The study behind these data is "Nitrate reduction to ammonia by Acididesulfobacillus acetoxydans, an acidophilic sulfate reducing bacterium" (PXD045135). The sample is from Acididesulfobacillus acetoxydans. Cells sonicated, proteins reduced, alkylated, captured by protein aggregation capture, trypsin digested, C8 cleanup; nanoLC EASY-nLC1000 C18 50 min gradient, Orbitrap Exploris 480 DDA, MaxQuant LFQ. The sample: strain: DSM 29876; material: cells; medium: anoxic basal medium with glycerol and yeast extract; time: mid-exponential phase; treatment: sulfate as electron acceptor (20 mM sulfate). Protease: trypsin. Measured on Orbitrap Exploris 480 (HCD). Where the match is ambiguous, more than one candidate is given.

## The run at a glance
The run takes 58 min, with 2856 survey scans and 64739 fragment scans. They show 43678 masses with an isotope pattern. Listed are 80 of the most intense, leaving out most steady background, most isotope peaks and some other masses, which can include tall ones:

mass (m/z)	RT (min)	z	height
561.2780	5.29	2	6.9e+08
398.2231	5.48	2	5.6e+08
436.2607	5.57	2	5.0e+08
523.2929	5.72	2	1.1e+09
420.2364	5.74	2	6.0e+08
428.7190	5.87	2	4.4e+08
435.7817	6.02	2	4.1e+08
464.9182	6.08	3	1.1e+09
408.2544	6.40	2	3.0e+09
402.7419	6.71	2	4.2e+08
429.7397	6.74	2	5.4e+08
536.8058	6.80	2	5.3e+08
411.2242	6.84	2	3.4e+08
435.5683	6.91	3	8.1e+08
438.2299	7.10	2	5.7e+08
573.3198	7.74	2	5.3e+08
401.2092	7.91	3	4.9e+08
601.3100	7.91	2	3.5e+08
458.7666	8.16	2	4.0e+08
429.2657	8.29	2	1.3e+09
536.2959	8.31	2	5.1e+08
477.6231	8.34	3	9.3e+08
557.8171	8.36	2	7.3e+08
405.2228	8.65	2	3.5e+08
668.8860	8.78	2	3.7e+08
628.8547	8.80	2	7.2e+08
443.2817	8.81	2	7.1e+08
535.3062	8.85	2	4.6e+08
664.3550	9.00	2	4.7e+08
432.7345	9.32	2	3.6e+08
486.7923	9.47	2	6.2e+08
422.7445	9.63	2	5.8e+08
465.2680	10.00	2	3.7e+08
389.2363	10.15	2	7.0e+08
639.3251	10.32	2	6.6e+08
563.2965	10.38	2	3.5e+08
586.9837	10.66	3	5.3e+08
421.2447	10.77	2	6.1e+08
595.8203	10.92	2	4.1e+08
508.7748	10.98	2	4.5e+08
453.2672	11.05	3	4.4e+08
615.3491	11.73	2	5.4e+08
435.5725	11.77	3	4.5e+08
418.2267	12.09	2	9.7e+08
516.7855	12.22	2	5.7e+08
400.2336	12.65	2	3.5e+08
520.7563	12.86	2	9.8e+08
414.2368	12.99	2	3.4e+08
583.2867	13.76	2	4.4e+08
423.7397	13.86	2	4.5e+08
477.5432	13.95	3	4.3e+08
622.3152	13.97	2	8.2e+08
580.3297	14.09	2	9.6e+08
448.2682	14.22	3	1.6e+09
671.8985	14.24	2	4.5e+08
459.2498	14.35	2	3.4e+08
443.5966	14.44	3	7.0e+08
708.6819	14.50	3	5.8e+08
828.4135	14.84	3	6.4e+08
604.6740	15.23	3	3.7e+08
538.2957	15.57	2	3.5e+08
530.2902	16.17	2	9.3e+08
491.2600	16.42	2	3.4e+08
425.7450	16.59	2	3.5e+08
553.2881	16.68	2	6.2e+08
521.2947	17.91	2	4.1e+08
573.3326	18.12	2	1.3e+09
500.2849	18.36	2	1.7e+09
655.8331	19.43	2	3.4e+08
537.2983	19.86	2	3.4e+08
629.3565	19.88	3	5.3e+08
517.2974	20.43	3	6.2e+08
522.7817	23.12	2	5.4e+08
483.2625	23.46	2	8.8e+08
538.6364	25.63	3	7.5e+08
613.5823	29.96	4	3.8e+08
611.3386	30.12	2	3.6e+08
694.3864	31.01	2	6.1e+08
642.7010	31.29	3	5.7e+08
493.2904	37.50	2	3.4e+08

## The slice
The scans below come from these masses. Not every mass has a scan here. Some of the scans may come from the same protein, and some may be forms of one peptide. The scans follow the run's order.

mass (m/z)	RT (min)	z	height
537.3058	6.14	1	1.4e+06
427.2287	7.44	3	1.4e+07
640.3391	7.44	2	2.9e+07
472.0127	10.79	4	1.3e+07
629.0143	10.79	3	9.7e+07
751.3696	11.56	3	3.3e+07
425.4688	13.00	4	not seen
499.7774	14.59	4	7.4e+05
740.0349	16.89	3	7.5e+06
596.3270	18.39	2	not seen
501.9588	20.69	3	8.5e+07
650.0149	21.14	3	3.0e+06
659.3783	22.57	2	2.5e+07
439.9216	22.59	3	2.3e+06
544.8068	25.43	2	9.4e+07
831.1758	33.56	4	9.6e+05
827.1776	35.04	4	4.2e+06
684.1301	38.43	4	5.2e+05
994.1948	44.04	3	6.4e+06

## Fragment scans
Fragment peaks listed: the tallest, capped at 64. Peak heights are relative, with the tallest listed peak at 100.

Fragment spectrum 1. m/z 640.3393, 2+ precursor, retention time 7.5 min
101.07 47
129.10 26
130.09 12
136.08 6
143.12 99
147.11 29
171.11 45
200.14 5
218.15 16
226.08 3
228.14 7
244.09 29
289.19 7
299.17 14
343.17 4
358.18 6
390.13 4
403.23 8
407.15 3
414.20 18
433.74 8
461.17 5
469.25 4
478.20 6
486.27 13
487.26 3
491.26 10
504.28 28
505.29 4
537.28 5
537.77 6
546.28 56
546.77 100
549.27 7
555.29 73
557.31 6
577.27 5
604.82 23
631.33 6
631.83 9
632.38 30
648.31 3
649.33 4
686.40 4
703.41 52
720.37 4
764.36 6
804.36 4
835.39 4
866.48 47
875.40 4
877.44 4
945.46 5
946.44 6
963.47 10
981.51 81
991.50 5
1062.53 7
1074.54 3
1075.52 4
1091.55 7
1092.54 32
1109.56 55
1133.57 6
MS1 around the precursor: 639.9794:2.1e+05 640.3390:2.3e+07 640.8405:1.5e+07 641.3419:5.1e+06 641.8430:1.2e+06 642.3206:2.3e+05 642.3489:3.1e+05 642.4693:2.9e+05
Top candidate: AVQDYAKTNAAK (99%)
From: Electron transfer flavoprotein subunit alpha (DEACI_2542, A0A8S0WGG4)
Assigned peaks:
101.07 47 imm(Q)
129.10 26 y1-H2O
130.09 12 y1-NH3
136.08 6 imm(Y)
143.12 99 a2
147.11 29 y1
171.11 45 b2
200.14 5 y2-H2O
218.15 16 y2
226.08 3 none
228.14 7 internal-VQ
244.09 29 internal-QD
289.19 7 y3
299.17 14 b3
343.17 4 internal-VQD
358.18 6 internal-TNAA
390.13 4 none
403.23 8 y4
407.15 3 internal-QDY
414.20 18 b4
433.74 8 y8^2+
461.17 5 none
469.25 4 none
478.20 6 none
486.27 13 y5-H2O
487.26 3 none
491.26 10 y9^2+
504.28 28 y5
505.29 4 none
537.28 5 none
537.77 6 none
546.28 56 y10-H2O^2+
546.77 100 y10-NH3^2+
549.27 7 none
555.29 73 y10^2+
557.31 6 none
577.27 5 b5
604.82 23 y11^2+
631.33 6 p-H2O^2+
631.83 9 p-NH3^2+
632.38 30 y6
648.31 3 none
649.33 4 none
686.40 4 none
703.41 52 y7
720.37 4 none
764.36 6 none
804.36 4 none
835.39 4 none
866.48 47 y8
875.40 4 none
877.44 4 b8
945.46 5 none
946.44 6 none
963.47 10 none
981.51 81 y9
991.50 5 b9
1062.53 7 b10
1074.54 3 none
1075.52 4 none
1091.55 7 y10-H2O
1092.54 32 y10-NH3
1109.56 55 y10
1133.57 6 b11

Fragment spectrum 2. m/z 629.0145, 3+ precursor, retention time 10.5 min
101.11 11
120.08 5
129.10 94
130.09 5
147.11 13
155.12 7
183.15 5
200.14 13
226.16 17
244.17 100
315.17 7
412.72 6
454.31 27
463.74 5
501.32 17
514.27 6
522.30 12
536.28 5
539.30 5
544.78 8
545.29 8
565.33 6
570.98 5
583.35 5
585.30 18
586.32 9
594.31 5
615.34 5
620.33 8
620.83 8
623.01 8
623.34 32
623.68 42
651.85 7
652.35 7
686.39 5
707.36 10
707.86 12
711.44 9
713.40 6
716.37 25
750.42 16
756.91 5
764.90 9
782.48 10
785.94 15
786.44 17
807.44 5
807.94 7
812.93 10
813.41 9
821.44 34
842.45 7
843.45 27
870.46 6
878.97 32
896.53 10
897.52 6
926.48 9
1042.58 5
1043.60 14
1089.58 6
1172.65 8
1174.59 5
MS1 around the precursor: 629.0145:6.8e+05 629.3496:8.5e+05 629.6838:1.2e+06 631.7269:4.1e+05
Top candidate: KADAGAAKEFNAKEPLPK (99%)
From: Electron transfer flavoprotein subunit alpha (DEACI_2542, A0A8S0WGG4)
Assigned peaks:
101.11 11 a1
120.08 5 imm(F)
129.10 94 y1-H2O
130.09 5 y1-NH3
147.11 13 y1
155.12 7 none
183.15 5 none
200.14 13 b2
226.16 17 y2-H2O
244.17 100 y2
315.17 7 b3
412.72 6 b9-H2O^2+
454.31 27 y4
463.74 5 none
501.32 17 none
514.27 6 b6
522.30 12 y9^2+
536.28 5 none
539.30 5 none
544.78 8 none
545.29 8 none
565.33 6 y5-H2O
570.98 5 none
583.35 5 y5
585.30 18 b7
586.32 9 y17^3+
594.31 5 none
615.34 5 none
620.33 8 none
620.83 8 none
623.01 8 p-H2O^3+
623.34 32 p-NH3^3+
623.68 42 p-NH3^3+ M+1
651.85 7 b13^2+
652.35 7 none
686.39 5 y12^2+
707.36 10 b14-H2O^2+
707.86 12 b14-NH3^2+
711.44 9 y6
713.40 6 b8
716.37 25 b14^2+
750.42 16 y14^2+
756.91 5 none
764.90 9 b15^2+
782.48 10 y7
785.94 15 y15^2+
786.44 17 y15^2+ M+1
807.44 5 none
807.94 7 none
812.93 10 b16-NH3^2+
813.41 9 none
821.44 34 b16^2+
842.45 7 b9
843.45 27 y16^2+
870.46 6 y17-NH3^2+
878.97 32 y17^2+
896.53 10 y8
897.52 6 none
926.48 9 none
1042.58 5 none
1043.60 14 y9
1089.58 6 none
1172.65 8 y10
1174.59 5 b12

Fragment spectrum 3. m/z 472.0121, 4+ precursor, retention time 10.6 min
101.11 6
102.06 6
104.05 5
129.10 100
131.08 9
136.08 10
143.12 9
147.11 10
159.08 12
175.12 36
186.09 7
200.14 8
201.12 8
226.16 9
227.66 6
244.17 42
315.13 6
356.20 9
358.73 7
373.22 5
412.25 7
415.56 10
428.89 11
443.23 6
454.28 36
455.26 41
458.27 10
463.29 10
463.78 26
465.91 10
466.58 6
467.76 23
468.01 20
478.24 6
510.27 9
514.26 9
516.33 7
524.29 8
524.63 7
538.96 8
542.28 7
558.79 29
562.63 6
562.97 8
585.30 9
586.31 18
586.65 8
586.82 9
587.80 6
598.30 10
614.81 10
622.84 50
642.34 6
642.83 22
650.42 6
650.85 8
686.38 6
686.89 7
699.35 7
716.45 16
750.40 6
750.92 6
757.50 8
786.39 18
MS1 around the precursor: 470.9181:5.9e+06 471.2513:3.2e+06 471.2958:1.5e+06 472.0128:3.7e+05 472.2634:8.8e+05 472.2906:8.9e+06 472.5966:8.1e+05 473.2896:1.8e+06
The same neutral mass as scan 2, in a different charge state and at about the same time. Shared peaks include scan 2's b2, b6, b7, y1, y2, y12^2+ and y17^3+.
Top candidate: KADAGAAKEFNAKEPLPK (99%)
From: Electron transfer flavoprotein subunit alpha (DEACI_2542, A0A8S0WGG4)
Assigned peaks:
101.11 6 a1
102.06 6 imm(E)
104.05 5 none
129.10 100 y1-H2O
131.08 9 none
136.08 10 none
143.12 9 none
147.11 10 y1
159.08 12 none
175.12 36 none
186.09 7 none
200.14 8 b2
201.12 8 none
226.16 9 y2-H2O
227.66 6 y4^2+
244.17 42 y2
315.13 6 internal-ADAG
356.20 9 none
358.73 7 none
373.22 5 none
412.25 7 none
415.56 10 none
428.89 11 none
443.23 6 b5
454.28 36 none
455.26 41 none
458.27 10 none
463.29 10 none
463.78 26 none
465.91 10 none
466.58 6 none
467.76 23 p-NH3^4+
468.01 20 p-NH3^4+ M+1
478.24 6 none
510.27 9 b15^3+
514.26 9 b6
516.33 7 none
524.29 8 y15^3+
524.63 7 none
538.96 8 none
542.28 7 none
558.79 29 none
562.63 6 y16^3+
562.97 8 y16^3+ M+1
585.30 9 b7
586.31 18 y17^3+
586.65 8 none
586.82 9 y10^2+
587.80 6 b12^2+
598.30 10 none
614.81 10 none
622.84 50 none
642.34 6 none
642.83 22 b13-H2O^2+
650.42 6 none
650.85 8 none
686.38 6 y12^2+
686.89 7 y12^2+ M+1
699.35 7 none
716.45 16 none
750.40 6 none
750.92 6 none
757.50 8 none
786.39 18 none

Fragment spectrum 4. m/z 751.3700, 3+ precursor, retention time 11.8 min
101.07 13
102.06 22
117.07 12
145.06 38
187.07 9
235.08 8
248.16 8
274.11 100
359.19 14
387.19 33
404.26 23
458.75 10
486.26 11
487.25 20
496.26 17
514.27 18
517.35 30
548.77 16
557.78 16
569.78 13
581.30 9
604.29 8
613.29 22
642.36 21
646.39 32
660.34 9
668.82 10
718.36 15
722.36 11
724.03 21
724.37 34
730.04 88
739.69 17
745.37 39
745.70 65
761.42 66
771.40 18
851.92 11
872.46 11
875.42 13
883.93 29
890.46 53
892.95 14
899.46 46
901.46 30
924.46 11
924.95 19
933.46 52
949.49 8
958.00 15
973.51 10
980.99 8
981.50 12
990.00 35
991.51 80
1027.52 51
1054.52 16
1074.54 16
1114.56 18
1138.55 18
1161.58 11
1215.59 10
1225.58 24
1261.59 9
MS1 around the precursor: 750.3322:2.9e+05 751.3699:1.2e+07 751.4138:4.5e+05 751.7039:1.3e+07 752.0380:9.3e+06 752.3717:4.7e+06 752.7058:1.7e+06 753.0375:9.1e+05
Top candidate: SGEIVREQQSM(+15.99)TEDEIRTK (99%)
From: Electron transfer flavoprotein subunit alpha (DEACI_2542, A0A8S0WGG4)
Assigned peaks:
101.07 13 imm(Q)
102.06 22 imm(E)
117.07 12 a2
145.06 38 b2
187.07 9 internal-GE
235.08 8 internal-SM(+15.99)
248.16 8 y2
274.11 100 b3
359.19 14 a4
387.19 33 b4
404.26 23 y3
458.75 10 none
486.26 11 b5
487.25 20 y8-H2O^2+
496.26 17 y8^2+
514.27 18 b9^2+
517.35 30 y4
548.77 16 b10-H2O^2+
557.78 16 b10^2+
569.78 13 y9^2+
581.30 9 y10-CH4SO^2+
604.29 8 y10-H2O^2+
613.29 22 y10^2+
642.36 21 b6
646.39 32 y5
660.34 9 y16^3+
668.82 10 none
718.36 15 none
722.36 11 y18^3+
724.03 21 none
724.37 34 none
730.04 88 p-CH4SO^3+
739.69 17 none
745.37 39 p-H2O^3+
745.70 65 p-NH3^3+
761.42 66 y6
771.40 18 b7
851.92 11 y14-CH4SO^2+
872.46 11 y7-H2O
875.42 13 y14-NH3^2+
883.93 29 y14^2+
890.46 53 y7
892.95 14 none
899.46 46 b8
901.46 30 y15-CH4SO^2+
924.46 11 y15-H2O^2+
924.95 19 y15-NH3^2+
933.46 52 y15^2+
949.49 8 none
958.00 15 y16-CH4SO^2+
973.51 10 y8-H2O
980.99 8 y16-H2O^2+
981.50 12 y16-NH3^2+
990.00 35 y16^2+
991.51 80 y8
1027.52 51 b9
1054.52 16 y17^2+
1074.54 16 y9-CH4SO
1114.56 18 b10
1138.55 18 y9
1161.58 11 y10-CH4SO
1215.59 10 none
1225.58 24 y10
1261.59 9 b11

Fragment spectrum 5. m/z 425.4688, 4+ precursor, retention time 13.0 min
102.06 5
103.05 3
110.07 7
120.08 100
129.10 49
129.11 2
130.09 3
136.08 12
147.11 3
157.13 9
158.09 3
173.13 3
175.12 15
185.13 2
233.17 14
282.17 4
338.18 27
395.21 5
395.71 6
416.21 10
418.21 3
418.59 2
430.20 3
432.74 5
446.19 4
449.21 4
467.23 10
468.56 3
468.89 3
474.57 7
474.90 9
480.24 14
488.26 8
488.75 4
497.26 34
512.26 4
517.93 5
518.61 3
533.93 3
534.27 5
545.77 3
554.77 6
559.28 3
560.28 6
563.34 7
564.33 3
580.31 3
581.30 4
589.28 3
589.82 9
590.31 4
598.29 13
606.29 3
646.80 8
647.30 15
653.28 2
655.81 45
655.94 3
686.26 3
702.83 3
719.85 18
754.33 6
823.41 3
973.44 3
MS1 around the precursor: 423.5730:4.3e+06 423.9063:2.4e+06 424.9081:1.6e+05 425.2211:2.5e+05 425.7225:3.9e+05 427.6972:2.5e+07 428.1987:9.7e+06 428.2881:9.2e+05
Top candidate: FIKDSDERQLEYR (99%)
From: S1 domain profile (DEACI_0540, A0A8S0XAI8)
Assigned peaks:
102.06 5 imm(E)
103.05 3 none
110.07 7 none
120.08 100 imm(F)
129.10 49 none
129.11 2 imm(R)
130.09 3 none
136.08 12 imm(Y)
147.11 3 none
157.13 9 none
158.09 3 y1-NH3
173.13 3 none
175.12 15 y1
185.13 2 none
233.17 14 a2
282.17 4 none
338.18 27 y2
395.21 5 none
395.71 6 none
416.21 10 none
418.21 3 none
418.59 2 none
430.20 3 none
432.74 5 y6^2+
446.19 4 internal-KDSD
449.21 4 y3-H2O
467.23 10 y3
468.56 3 none
468.89 3 none
474.57 7 none
474.90 9 none
480.24 14 y11^3+
488.26 8 y7-H2O^2+
488.75 4 y7-NH3^2+
497.26 34 y7^2+
512.26 4 none
517.93 5 y12^3+
518.61 3 none
533.93 3 none
534.27 5 none
545.77 3 y8-H2O^2+
554.77 6 y8^2+
559.28 3 none
560.28 6 b9^2+
563.34 7 none
564.33 3 none
580.31 3 y4
581.30 4 none
589.28 3 y9-H2O^2+
589.82 9 none
590.31 4 none
598.29 13 y9^2+
606.29 3 none
646.80 8 y10-H2O^2+
647.30 15 none
653.28 2 none
655.81 45 y10^2+
655.94 3 none
686.26 3 none
702.83 3 none
719.85 18 y11^2+
754.33 6 none
823.41 3 none
973.44 3 none

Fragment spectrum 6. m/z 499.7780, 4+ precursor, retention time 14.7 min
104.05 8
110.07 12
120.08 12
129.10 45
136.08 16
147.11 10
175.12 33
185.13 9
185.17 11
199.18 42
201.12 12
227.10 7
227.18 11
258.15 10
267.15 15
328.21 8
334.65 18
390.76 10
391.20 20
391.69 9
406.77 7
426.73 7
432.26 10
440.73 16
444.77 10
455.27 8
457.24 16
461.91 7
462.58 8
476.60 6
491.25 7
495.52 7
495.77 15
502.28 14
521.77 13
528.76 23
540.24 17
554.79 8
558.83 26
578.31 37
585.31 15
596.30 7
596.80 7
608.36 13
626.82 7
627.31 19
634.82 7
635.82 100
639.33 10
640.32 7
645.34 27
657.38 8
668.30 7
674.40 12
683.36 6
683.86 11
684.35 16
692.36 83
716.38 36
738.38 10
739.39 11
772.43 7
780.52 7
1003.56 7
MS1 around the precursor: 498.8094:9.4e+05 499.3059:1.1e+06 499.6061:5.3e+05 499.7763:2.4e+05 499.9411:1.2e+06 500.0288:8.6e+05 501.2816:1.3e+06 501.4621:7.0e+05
Top candidate: MDRHQLVIDTLNKKER (99%)
From: Uroporphyrinogen decarboxylase (DEACI_2061, A0A8S0Y2Z3)
Assigned peaks:
104.05 8 imm(M)
110.07 12 imm(H)
120.08 12 none
129.10 45 none
136.08 16 none
147.11 10 none
175.12 33 y1
185.13 9 none
185.17 11 none
199.18 42 none
201.12 12 none
227.10 7 none
227.18 11 none
258.15 10 none
267.15 15 none
328.21 8 none
334.65 18 b5^2+
390.76 10 none
391.20 20 b6^2+
391.69 9 none
406.77 7 none
426.73 7 none
432.26 10 y3
440.73 16 b7^2+
444.77 10 y7^2+
455.27 8 none
457.24 16 none
461.91 7 none
462.58 8 none
476.60 6 none
491.25 7 none
495.52 7 p-NH3^4+
495.77 15 none
502.28 14 y8^2+
521.77 13 none
528.76 23 none
540.24 17 b4
554.79 8 b9^2+
558.83 26 y9^2+
578.31 37 none
585.31 15 none
596.30 7 b10-H2O^2+
596.80 7 b10-NH3^2+
608.36 13 y10^2+
626.82 7 none
627.31 19 none
634.82 7 none
635.82 100 none
639.33 10 none
640.32 7 none
645.34 27 none
657.38 8 y5-NH3
668.30 7 b5
674.40 12 y5
683.36 6 none
683.86 11 none
684.35 16 none
692.36 83 none
716.38 36 none
738.38 10 none
739.39 11 none
772.43 7 none
780.52 7 none
1003.56 7 y8

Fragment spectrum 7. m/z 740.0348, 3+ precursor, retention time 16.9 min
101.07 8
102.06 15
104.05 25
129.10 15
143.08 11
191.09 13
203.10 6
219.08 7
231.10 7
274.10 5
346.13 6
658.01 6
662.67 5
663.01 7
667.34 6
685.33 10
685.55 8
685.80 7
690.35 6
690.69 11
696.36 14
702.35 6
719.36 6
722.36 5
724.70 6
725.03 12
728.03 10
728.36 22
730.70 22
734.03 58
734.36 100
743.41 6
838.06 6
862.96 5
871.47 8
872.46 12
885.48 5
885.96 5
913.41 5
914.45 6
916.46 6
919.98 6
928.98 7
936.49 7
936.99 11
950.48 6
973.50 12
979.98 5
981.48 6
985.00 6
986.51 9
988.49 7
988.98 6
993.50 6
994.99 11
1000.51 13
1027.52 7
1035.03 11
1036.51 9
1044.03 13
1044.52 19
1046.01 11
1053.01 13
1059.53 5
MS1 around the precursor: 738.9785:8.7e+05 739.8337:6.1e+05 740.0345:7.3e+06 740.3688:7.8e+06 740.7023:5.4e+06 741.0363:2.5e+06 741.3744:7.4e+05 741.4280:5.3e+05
Top candidate: SGEIVREQQSMTEDEIRT(-18.01)K (20%); or SGEIVREQQSMTED(-18.01)EIRTK (10%); or SGEIVREQQSMTEDE(-18.01)IRTK (5%); or something unlisted (65%)
The doubt is over which residue is modified.
From: Electron transfer flavoprotein subunit alpha (DEACI_2542, A0A8S0WGG4), if the peptide is right
Assigned peaks (top candidate):
101.07 8 imm(Q)
102.06 15 imm(E)
104.05 25 imm(M)
129.10 15 y1-H2O
143.08 11 none
191.09 13 none
203.10 6 none
219.08 7 none
231.10 7 none
274.10 5 b3
346.13 6 internal-TED
658.01 6 none
662.67 5 none
663.01 7 none
667.34 6 none
685.33 10 none
685.55 8 none
685.80 7 none
690.35 6 none
690.69 11 none
696.36 14 none
702.35 6 none
719.36 6 none
722.36 5 none
724.70 6 none
725.03 12 none
728.03 10 none
728.36 22 none
730.70 22 none
734.03 58 p-H2O^3+
734.36 100 p-NH3^3+
743.41 6 y6
838.06 6 none
862.96 5 none
871.47 8 none
872.46 12 y7
885.48 5 none
885.96 5 none
913.41 5 none
914.45 6 none
916.46 6 y15^2+
919.98 6 none
928.98 7 none
936.49 7 none
936.99 11 none
950.48 6 none
973.50 12 y8
979.98 5 none
981.48 6 none
985.00 6 none
986.51 9 none
988.49 7 none
988.98 6 none
993.50 6 none
994.99 11 b17^2+
1000.51 13 none
1027.52 7 b9
1035.03 11 none
1036.51 9 b18^2+
1044.03 13 none
1044.52 19 none
1046.01 11 none
1053.01 13 none
1059.53 5 none

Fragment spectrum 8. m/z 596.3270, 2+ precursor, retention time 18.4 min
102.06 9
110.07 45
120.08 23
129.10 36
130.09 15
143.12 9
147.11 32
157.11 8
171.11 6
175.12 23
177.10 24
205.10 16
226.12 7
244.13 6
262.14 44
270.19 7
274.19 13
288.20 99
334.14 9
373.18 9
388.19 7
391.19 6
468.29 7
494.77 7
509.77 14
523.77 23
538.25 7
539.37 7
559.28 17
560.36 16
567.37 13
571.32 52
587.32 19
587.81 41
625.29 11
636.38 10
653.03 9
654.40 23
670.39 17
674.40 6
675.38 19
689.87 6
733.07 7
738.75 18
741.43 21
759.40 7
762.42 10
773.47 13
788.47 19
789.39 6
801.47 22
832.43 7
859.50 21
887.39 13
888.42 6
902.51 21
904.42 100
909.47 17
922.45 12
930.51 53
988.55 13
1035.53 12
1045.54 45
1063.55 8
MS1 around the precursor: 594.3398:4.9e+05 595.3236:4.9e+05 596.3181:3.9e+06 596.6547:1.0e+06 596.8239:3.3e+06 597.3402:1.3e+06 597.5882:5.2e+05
Top candidate: RLPTVSFEDK (99%)
From: S1 domain profile (DEACI_0540, A0A8S0XAI8)
Assigned peaks:
102.06 9 imm(E)
110.07 45 none
120.08 23 imm(F)
129.10 36 y1-H2O
130.09 15 y1-NH3
143.12 9 none
147.11 32 y1
157.11 8 none
171.11 6 none
175.12 23 none
177.10 24 none
205.10 16 none
226.12 7 none
244.13 6 y2-H2O
262.14 44 y2
270.19 7 b2
274.19 13 none
288.20 99 none
334.14 9 none
373.18 9 y3-H2O
388.19 7 none
391.19 6 y3
468.29 7 b4
494.77 7 none
509.77 14 none
523.77 23 none
538.25 7 y4
539.37 7 a5
559.28 17 none
560.36 16 none
567.37 13 b5
571.32 52 none
587.32 19 p-H2O^2+
587.81 41 p-NH3^2+
625.29 11 y5
636.38 10 b6-H2O
653.03 9 none
654.40 23 b6
670.39 17 none
674.40 6 none
675.38 19 none
689.87 6 none
733.07 7 none
738.75 18 none
741.43 21 none
759.40 7 none
762.42 10 none
773.47 13 a7
788.47 19 none
789.39 6 none
801.47 22 b7
832.43 7 none
859.50 21 none
887.39 13 none
888.42 6 none
902.51 21 a8
904.42 100 none
909.47 17 none
922.45 12 y8
930.51 53 b8
988.55 13 none
1035.53 12 none
1045.54 45 b9
1063.55 8 none
Looks chimeric with: GTLHWVSAGHAVPAEVR (3+, m/z 596.32): y1 175.12; y2 274.19; y5 571.32; y6 670.39; y7 741.43; b9 909.47

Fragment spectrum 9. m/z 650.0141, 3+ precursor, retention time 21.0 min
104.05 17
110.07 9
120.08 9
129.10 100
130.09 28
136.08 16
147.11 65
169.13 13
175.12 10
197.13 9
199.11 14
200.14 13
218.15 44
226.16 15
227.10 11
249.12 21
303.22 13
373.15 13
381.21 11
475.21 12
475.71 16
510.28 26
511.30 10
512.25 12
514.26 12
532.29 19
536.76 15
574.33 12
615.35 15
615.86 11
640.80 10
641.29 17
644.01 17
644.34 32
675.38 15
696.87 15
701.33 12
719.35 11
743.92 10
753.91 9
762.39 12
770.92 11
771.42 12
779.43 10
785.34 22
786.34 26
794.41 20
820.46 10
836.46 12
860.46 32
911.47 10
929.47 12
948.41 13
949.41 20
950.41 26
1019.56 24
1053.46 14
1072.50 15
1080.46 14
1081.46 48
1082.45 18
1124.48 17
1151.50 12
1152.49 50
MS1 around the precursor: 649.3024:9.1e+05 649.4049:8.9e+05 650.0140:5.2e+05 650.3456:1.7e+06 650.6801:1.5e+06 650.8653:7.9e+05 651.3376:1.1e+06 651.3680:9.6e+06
Top candidate: EFNAKEPLPKAVQDYAK (99%)
From: Electron transfer flavoprotein subunit alpha (DEACI_2542, A0A8S0WGG4)
Assigned peaks:
104.05 17 none
110.07 9 none
120.08 9 imm(F)
129.10 100 y1-H2O
130.09 28 y1-NH3
136.08 16 imm(Y)
147.11 65 y1
169.13 13 none
175.12 10 none
197.13 9 none
199.11 14 none
200.14 13 y2-H2O
218.15 44 y2
226.16 15 none
227.10 11 none
249.12 21 a2
303.22 13 none
373.15 13 b3-H2O
381.21 11 y3
475.21 12 none
475.71 16 none
510.28 26 y9^2+
511.30 10 none
512.25 12 none
514.26 12 none
532.29 19 none
536.76 15 none
574.33 12 none
615.35 15 y11^2+
615.86 11 none
640.80 10 none
641.29 17 none
644.01 17 p-H2O^3+
644.34 32 p-NH3^3+
675.38 15 none
696.87 15 none
701.33 12 b6-H2O
719.35 11 b6
743.92 10 y13^2+
753.91 9 none
762.39 12 none
770.92 11 y14-NH3^2+
771.42 12 y14-NH3^2+ M+1
779.43 10 y14^2+
785.34 22 none
786.34 26 none
794.41 20 y7
820.46 10 none
836.46 12 y15^2+
860.46 32 none
911.47 10 b8-H2O
929.47 12 b8
948.41 13 none
949.41 20 none
950.41 26 none
1019.56 24 y9
1053.46 14 none
1072.50 15 none
1080.46 14 none
1081.46 48 none
1082.45 18 none
1124.48 17 none
1151.50 12 none
1152.49 50 none

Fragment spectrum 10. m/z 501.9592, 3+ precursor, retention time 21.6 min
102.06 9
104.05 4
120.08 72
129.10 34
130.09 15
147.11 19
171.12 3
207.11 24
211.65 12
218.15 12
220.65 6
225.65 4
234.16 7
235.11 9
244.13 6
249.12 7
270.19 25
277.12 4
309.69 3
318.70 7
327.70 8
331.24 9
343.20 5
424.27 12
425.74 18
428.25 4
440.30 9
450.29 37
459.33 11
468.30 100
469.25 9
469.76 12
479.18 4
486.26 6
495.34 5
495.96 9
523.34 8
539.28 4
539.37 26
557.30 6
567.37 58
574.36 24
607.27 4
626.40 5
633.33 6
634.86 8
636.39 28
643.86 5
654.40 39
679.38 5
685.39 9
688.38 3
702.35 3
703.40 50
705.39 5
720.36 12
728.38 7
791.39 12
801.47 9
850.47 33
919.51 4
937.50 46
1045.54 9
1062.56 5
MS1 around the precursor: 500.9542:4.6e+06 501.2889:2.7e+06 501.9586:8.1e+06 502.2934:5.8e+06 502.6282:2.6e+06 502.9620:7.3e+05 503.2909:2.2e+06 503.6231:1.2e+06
Relative to scan 8, the neutral mass is about 312.22 Da heavier. Recurring here: that scan's b2, b4, b5, b6, b7, b9 and y1. Shifted by that mass: scan 8's y2 to 574.36 (y5 here), y3 to 703.40 (y6 here), y4 to 850.47 (y7 here), y5 to 937.50 (y8 here).
Top candidate: RLPTVSFEDKLAK (99%)
From: S1 domain profile (DEACI_0540, A0A8S0XAI8)
Assigned peaks:
102.06 9 imm(E)
104.05 4 none
120.08 72 imm(F)
129.10 34 y1-H2O
130.09 15 y1-NH3
147.11 19 y1
171.12 3 none
207.11 24 internal-SF-CO
211.65 12 none
218.15 12 y2
220.65 6 none
225.65 4 b4-H2O^2+
234.16 7 none
235.11 9 internal-SF
244.13 6 internal-DK
249.12 7 internal-FE-CO
270.19 25 b2
277.12 4 internal-FE
309.69 3 none
318.70 7 b6-H2O^2+
327.70 8 b6^2+
331.24 9 y3
343.20 5 y6-H2O^2+
424.27 12 none
425.74 18 y7^2+
428.25 4 none
440.30 9 a4
450.29 37 b4-H2O
459.33 11 y4
468.30 100 b4
469.25 9 y8^2+
469.76 12 none
479.18 4 internal-SFED
486.26 6 internal-EDKL
495.34 5 none
495.96 9 p-H2O^3+
523.34 8 none
539.28 4 none
539.37 26 a5
557.30 6 none
567.37 58 b5
574.36 24 y5
607.27 4 none
626.40 5 a6
633.33 6 none
634.86 8 b11-H2O^2+
636.39 28 b6-H2O
643.86 5 b11^2+
654.40 39 b6
679.38 5 b12^2+
685.39 9 y6-H2O
688.38 3 none
702.35 3 none
703.40 50 y6
705.39 5 none
720.36 12 none
728.38 7 none
791.39 12 none
801.47 9 b7
850.47 33 y7
919.51 4 none
937.50 46 y8
1045.54 9 b9
1062.56 5 none

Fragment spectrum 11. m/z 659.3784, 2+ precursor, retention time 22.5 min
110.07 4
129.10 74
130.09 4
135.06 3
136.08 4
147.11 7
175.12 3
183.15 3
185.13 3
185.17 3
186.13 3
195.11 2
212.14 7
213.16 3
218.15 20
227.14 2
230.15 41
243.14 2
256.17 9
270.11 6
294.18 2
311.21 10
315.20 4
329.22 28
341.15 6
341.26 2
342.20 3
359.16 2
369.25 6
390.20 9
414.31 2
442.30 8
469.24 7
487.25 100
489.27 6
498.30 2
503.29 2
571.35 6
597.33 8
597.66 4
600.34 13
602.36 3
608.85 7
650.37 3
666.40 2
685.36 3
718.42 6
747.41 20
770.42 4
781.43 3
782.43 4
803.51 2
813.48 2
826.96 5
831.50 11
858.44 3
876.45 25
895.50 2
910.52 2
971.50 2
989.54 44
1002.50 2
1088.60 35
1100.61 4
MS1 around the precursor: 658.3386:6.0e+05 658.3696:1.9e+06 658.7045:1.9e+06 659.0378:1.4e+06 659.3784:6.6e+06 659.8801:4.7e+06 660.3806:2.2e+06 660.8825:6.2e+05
Top candidate: TKVLEFIPGDAK (99%)
From: Electron transfer flavoprotein subunit alpha (DEACI_2542, A0A8S0WGG4)
Assigned peaks:
110.07 4 none
129.10 74 y1-H2O
130.09 4 y1-NH3
135.06 3 none
136.08 4 none
147.11 7 y1
175.12 3 none
183.15 3 none
185.13 3 none
185.17 3 internal-VL-CO
186.13 3 none
195.11 2 none
212.14 7 b2-H2O
213.16 3 internal-VL
218.15 20 y2
227.14 2 none
230.15 41 b2
243.14 2 internal-LE
256.17 9 none
270.11 6 internal-PGD
294.18 2 none
311.21 10 b3-H2O
315.20 4 none
329.22 28 b3
341.15 6 internal-PGDA
341.26 2 internal-KVL
342.20 3 internal-VLE
359.16 2 none
369.25 6 none
390.20 9 y4
414.31 2 a4
442.30 8 b4
469.24 7 y5-H2O
487.25 100 y5
489.27 6 internal-VLEF
498.30 2 none
503.29 2 internal-LEFI
571.35 6 b5
597.33 8 none
597.66 4 none
600.34 13 y6
602.36 3 none
608.85 7 y11^2+
650.37 3 none
666.40 2 none
685.36 3 none
718.42 6 b6
747.41 20 y7
770.42 4 none
781.43 3 none
782.43 4 none
803.51 2 a7
813.48 2 none
826.96 5 none
831.50 11 b7
858.44 3 y8-H2O
876.45 25 y8
895.50 2 none
910.52 2 none
971.50 2 none
989.54 44 y9
1002.50 2 none
1088.60 35 y10
1100.61 4 b10

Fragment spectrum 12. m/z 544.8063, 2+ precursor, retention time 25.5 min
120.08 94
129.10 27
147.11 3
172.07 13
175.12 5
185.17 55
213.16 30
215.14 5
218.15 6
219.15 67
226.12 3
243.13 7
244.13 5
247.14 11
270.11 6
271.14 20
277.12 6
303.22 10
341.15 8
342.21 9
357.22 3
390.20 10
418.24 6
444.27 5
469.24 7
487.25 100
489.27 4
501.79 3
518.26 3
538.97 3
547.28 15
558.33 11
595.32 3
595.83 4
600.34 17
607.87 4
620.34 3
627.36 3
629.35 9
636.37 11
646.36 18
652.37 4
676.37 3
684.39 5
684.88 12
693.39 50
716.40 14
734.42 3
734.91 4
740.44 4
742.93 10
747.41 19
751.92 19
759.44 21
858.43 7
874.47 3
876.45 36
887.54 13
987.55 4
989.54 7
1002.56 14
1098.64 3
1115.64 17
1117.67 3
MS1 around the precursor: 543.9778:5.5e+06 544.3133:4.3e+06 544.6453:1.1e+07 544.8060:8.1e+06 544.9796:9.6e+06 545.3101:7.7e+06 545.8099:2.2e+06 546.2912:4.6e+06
Relative to scan 11, the neutral mass is about 229.14 Da lighter. Shared peaks include scan 11's y1, y2, y4, y5, y6, y7, y8 and y9. Shifted by that mass: scan 11's b4 to 213.16 (b2 here), b5 to 342.21 (b3 here), b6 to 489.27 (b4 here).
Top candidate: VLEFIPGDAK (99%)
From: Electron transfer flavoprotein subunit alpha (DEACI_2542, A0A8S0WGG4)
Assigned peaks:
120.08 94 imm(F)
129.10 27 y1-H2O
147.11 3 y1
172.07 13 none
175.12 5 none
185.17 55 a2
213.16 30 b2
215.14 5 internal-LE-CO
218.15 6 y2
219.15 67 none
226.12 3 none
243.13 7 internal-LE
244.13 5 y5^2+
247.14 11 none
270.11 6 internal-PGD
271.14 20 none
277.12 6 internal-EF
303.22 10 none
341.15 8 internal-PGDA
342.21 9 b3
357.22 3 none
390.20 10 y4
418.24 6 none
444.27 5 none
469.24 7 y5-H2O
487.25 100 y5
489.27 4 b4
501.79 3 none
518.26 3 none
538.97 3 none
547.28 15 none
558.33 11 none
595.32 3 none
595.83 4 none
600.34 17 y6
607.87 4 none
620.34 3 none
627.36 3 none
629.35 9 none
636.37 11 none
646.36 18 none
652.37 4 none
676.37 3 none
684.39 5 none
684.88 12 none
693.39 50 none
716.40 14 none
734.42 3 none
734.91 4 none
740.44 4 none
742.93 10 none
747.41 19 y7
751.92 19 none
759.44 21 none
858.43 7 none
874.47 3 none
876.45 36 y8
887.54 13 none
987.55 4 none
989.54 7 y9
1002.56 14 none
1098.64 3 none
1115.64 17 none
1117.67 3 none
Looks chimeric with: FVNGVLDKLVEDRK (3+, m/z 544.65): b2 247.14; y2 303.22; y3 418.24; y4 547.28; y5 646.36; y6 759.44; y7 887.54; y8 1002.56; y9 1115.64

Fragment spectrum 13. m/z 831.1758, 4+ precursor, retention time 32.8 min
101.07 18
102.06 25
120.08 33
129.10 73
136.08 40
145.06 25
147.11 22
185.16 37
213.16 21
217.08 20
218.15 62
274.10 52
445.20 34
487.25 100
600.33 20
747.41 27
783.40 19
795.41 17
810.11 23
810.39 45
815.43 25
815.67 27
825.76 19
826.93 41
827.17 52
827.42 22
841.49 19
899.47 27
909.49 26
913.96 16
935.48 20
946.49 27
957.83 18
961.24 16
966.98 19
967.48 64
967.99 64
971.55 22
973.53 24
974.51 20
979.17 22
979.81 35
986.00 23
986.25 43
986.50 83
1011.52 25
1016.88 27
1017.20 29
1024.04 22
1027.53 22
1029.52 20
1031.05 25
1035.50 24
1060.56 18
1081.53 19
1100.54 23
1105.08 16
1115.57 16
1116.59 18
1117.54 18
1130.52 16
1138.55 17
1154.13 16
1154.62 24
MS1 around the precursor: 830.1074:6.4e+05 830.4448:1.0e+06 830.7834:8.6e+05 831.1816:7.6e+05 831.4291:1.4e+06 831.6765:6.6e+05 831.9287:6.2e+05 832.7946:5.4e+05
Against scan 4, the neutral mass is about 1069.59 Da heavier. Shared peaks include scan 4's b2, b3, b8 and b9. Moved by the same mass, divided by the ion's charge: scan 4's y8^2+ to 1031.05 (y18^2+ here), y16^3+ to 1016.88 (y26^3+ here).
Top candidate: SGEIVREQQSM(+15.99)TEDEIRTKVLEFIPGDAK (90%)
From: Electron transfer flavoprotein subunit alpha (DEACI_2542, A0A8S0WGG4)
Assigned peaks:
101.07 18 imm(Q)
102.06 25 imm(E)
120.08 33 imm(F)
129.10 73 y1-H2O
136.08 40 none
145.06 25 b2
147.11 22 y1
185.16 37 none
213.16 21 none
217.08 20 none
218.15 62 y2
274.10 52 b3
445.20 34 none
487.25 100 y5
600.33 20 y6
747.41 27 y7
783.40 19 none
795.41 17 none
810.11 23 none
810.39 45 none
815.43 25 none
815.67 27 none
825.76 19 none
826.93 41 none
827.17 52 none
827.42 22 none
841.49 19 none
899.47 27 b8
909.49 26 none
913.96 16 none
935.48 20 none
946.49 27 none
957.83 18 none
961.24 16 none
966.98 19 none
967.48 64 none
967.99 64 none
971.55 22 none
973.53 24 none
974.51 20 none
979.17 22 y25^3+
979.81 35 none
986.00 23 none
986.25 43 none
986.50 83 none
1011.52 25 none
1016.88 27 y26^3+
1017.20 29 none
1024.04 22 none
1027.53 22 b9
1029.52 20 none
1031.05 25 y18^2+
1035.50 24 none
1060.56 18 none
1081.53 19 none
1100.54 23 none
1105.08 16 none
1115.57 16 none
1116.59 18 none
1117.54 18 b19^2+
1130.52 16 none
1138.55 17 none
1154.13 16 none
1154.62 24 none

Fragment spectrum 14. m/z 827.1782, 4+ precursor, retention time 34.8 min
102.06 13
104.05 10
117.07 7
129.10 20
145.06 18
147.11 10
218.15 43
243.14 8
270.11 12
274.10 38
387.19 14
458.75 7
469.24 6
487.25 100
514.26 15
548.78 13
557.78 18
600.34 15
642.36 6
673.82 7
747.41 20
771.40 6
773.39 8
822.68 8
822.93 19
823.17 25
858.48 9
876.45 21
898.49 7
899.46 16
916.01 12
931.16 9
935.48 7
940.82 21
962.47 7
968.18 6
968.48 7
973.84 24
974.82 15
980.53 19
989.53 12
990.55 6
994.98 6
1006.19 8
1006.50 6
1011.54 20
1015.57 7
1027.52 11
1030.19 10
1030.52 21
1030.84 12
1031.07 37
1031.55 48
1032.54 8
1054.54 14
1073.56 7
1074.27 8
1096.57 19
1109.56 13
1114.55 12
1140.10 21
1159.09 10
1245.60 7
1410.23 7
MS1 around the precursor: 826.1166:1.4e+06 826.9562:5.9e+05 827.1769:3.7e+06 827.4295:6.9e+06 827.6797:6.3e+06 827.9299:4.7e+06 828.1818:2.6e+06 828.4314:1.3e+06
Relative to scan 13, the neutral mass is about 15.99 Da lighter. Recurring here: that scan's b3, b8, b9, y1, y2, y5, y6 and y7. Shifted by that mass, divided by the ion's charge: that scan's b19^2+ to 1109.56, y25^3+ to 973.84, y26^3+ to 1011.54.
Top candidate: SGEIVREQQSMTEDEIRTKVLEFIPGDAK (99%)
From: Electron transfer flavoprotein subunit alpha (DEACI_2542, A0A8S0WGG4)
Assigned peaks:
102.06 13 imm(E)
104.05 10 imm(M)
117.07 7 a2
129.10 20 y1-H2O
145.06 18 b2
147.11 10 y1
218.15 43 y2
243.14 8 internal-EI
270.11 12 internal-PGD
274.10 38 b3
387.19 14 b4
458.75 7 none
469.24 6 y5-H2O
487.25 100 y5
514.26 15 b9^2+
548.78 13 b10-H2O^2+
557.78 18 b10^2+
600.34 15 y6
642.36 6 b6
673.82 7 b12^2+
747.41 20 y7
771.40 6 b7
773.39 8 none
822.68 8 p-H2O^4+
822.93 19 p-NH3^4+
823.17 25 p-NH3^4+ M+1
858.48 9 none
876.45 21 y8
898.49 7 none
899.46 16 b8
916.01 12 y16^2+
931.16 9 none
935.48 7 none
940.82 21 y24^3+
962.47 7 none
968.18 6 none
968.48 7 none
973.84 24 y25^3+
974.82 15 none
980.53 19 y17^2+
989.53 12 y9
990.55 6 none
994.98 6 b17^2+
1006.19 8 none
1006.50 6 none
1011.54 20 y26^3+
1015.57 7 none
1027.52 11 b9
1030.19 10 b27^3+
1030.52 21 b27^3+ M+1
1030.84 12 none
1031.07 37 none
1031.55 48 none
1032.54 8 none
1054.54 14 y27^3+
1073.56 7 y28^3+
1074.27 8 none
1096.57 19 y19^2+
1109.56 13 b19^2+
1114.55 12 b10
1140.10 21 y20^2+
1159.09 10 b20^2+
1245.60 7 b11
1410.23 7 b24^2+

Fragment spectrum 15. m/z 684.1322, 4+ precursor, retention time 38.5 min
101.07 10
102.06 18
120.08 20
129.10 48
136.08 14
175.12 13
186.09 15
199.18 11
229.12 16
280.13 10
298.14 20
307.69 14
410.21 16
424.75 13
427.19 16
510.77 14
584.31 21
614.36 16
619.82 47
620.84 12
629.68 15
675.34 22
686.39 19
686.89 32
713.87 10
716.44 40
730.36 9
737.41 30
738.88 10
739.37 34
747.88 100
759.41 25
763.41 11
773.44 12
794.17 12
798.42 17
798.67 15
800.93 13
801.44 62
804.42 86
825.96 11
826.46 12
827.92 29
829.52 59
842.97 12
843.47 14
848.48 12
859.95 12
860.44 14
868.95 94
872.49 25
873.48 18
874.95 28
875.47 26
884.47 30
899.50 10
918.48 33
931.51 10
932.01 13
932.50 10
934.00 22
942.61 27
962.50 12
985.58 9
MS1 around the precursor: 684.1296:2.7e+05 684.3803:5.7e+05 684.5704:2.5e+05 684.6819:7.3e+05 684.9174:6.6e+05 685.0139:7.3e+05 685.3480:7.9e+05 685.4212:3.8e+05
Top candidate: KYQPEIILM(+15.99)GATAIGRDVFPAVATR (90%)
From: Electron transfer flavoprotein subunit alpha (DEACI_2542, A0A8S0WGG4)
Assigned peaks:
101.07 10 imm(Q)
102.06 18 imm(E)
120.08 20 imm(F)
129.10 48 none
136.08 14 imm(Y)
175.12 13 y1
186.09 15 none
199.18 11 none
229.12 16 none
280.13 10 none
298.14 20 none
307.69 14 y6^2+
410.21 16 none
424.75 13 none
427.19 16 none
510.77 14 none
584.31 21 none
614.36 16 y6
619.82 47 none
620.84 12 none
629.68 15 none
675.34 22 none
686.39 19 none
686.89 32 y13^2+
713.87 10 none
716.44 40 none
730.36 9 none
737.41 30 y14^2+
738.88 10 none
739.37 34 none
747.88 100 none
759.41 25 b6
763.41 11 b21^3+
773.44 12 none
794.17 12 none
798.42 17 none
798.67 15 none
800.93 13 none
801.44 62 y16^2+
804.42 86 none
825.96 11 none
826.46 12 none
827.92 29 none
829.52 59 none
842.97 12 y17-CH4SO^2+
843.47 14 y8-NH3
848.48 12 none
859.95 12 none
860.44 14 none
868.95 94 none
872.49 25 b7
873.48 18 none
874.95 28 y17^2+
875.47 26 none
884.47 30 none
899.50 10 none
918.48 33 none
931.51 10 y18^2+
932.01 13 y18^2+ M+1
932.50 10 none
934.00 22 none
942.61 27 none
962.50 12 none
985.58 9 b8

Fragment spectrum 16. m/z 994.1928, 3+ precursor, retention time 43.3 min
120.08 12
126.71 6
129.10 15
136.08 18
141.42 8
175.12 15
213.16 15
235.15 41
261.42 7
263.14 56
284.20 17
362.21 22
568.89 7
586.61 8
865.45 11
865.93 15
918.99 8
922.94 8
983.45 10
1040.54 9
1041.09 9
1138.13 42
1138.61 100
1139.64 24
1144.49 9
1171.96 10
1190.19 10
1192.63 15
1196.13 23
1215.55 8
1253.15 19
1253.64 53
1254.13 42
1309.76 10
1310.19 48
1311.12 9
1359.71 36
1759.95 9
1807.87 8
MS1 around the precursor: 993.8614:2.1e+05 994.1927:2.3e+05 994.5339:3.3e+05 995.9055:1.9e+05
Top candidate: VYVIDDPVLEN(+0.98)FRTEPYAEAITGLVR (45%); or something unlisted (55%)
From: Electron transfer flavoprotein subunit alpha (DEACI_2542, A0A8S0WGG4), if the peptide is right
Assigned peaks:
120.08 12 imm(F)
126.71 6 none
129.10 15 none
136.08 18 imm(Y)
141.42 8 none
175.12 15 y1
213.16 15 internal-VI
235.15 41 a2
261.42 7 none
263.14 56 b2
284.20 17 none
362.21 22 b3
568.89 7 none
586.61 8 none
865.45 11 none
865.93 15 none
918.99 8 none
922.94 8 none
983.45 10 none
1040.54 9 y18^2+
1041.09 9 none
1138.13 42 none
1138.61 100 y20^2+
1139.64 24 none
1144.49 9 none
1171.96 10 none
1190.19 10 none
1192.63 15 none
1196.13 23 y21^2+
1215.55 8 none
1253.15 19 none
1253.64 53 y22^2+
1254.13 42 none
1309.76 10 none
1310.19 48 y23^2+
1311.12 9 none
1359.71 36 y24^2+
1759.95 9 none
1807.87 8 none

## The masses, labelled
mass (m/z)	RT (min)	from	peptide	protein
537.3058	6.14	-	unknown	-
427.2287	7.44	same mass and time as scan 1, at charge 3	AVQDYAKTNAAK	Electron transfer flavoprotein subunit alpha (A0A8S0WGG4)
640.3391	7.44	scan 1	AVQDYAKTNAAK	Electron transfer flavoprotein subunit alpha (A0A8S0WGG4)
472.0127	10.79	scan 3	KADAGAAKEFNAKEPLPK	Electron transfer flavoprotein subunit alpha (A0A8S0WGG4)
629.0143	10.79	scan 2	KADAGAAKEFNAKEPLPK	Electron transfer flavoprotein subunit alpha (A0A8S0WGG4)
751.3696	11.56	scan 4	SGEIVREQQSM(+15.99)TEDEIRTK	Electron transfer flavoprotein subunit alpha (A0A8S0WGG4)
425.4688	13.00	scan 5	FIKDSDERQLEYR	S1 domain profile (A0A8S0XAI8)
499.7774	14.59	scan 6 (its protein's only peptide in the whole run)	MDRHQLVIDTLNKKER	Uroporphyrinogen decarboxylase (A0A8S0Y2Z3) (rests on one peptide)
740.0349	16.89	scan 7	SGEIVREQQSMTEDEIRT(-18.01)K (only a guess)	Electron transfer flavoprotein subunit alpha (A0A8S0WGG4), if the peptide is right
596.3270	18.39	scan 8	RLPTVSFEDK	S1 domain profile (A0A8S0XAI8)
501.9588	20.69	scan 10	RLPTVSFEDKLAK	S1 domain profile (A0A8S0XAI8)
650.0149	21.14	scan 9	EFNAKEPLPKAVQDYAK	Electron transfer flavoprotein subunit alpha (A0A8S0WGG4)
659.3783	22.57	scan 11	TKVLEFIPGDAK	Electron transfer flavoprotein subunit alpha (A0A8S0WGG4)
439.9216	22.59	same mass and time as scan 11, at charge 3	TKVLEFIPGDAK	Electron transfer flavoprotein subunit alpha (A0A8S0WGG4)
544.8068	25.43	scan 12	VLEFIPGDAK	Electron transfer flavoprotein subunit alpha (A0A8S0WGG4)
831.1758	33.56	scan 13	SGEIVREQQSM(+15.99)TEDEIRTKVLEFIPGDAK	Electron transfer flavoprotein subunit alpha (A0A8S0WGG4)
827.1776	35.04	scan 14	SGEIVREQQSMTEDEIRTKVLEFIPGDAK	Electron transfer flavoprotein subunit alpha (A0A8S0WGG4)
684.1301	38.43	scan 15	KYQPEIILM(+15.99)GATAIGRDVFPAVATR	Electron transfer flavoprotein subunit alpha (A0A8S0WGG4)
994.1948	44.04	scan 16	VYVIDDPVLEN(+0.98)FRTEPYAEAITGLVR (only a guess)	Electron transfer flavoprotein subunit alpha (A0A8S0WGG4), if the peptide is right

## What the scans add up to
- Scans 1, 2, 3, 4, 9, 11, 12, 13, 14 and 15: 8 peptides of Electron transfer flavoprotein subunit alpha (DEACI_2542, A0A8S0WGG4). These scans cover residues 67-96, 192-216 and 279-307 of its 439 residues. Scans 7 and 16 may belong here too.
- Scans 5, 8 and 10: 3 peptides of S1 domain profile (DEACI_0540, A0A8S0XAI8). These scans cover residues 87-112 of its 127 residues.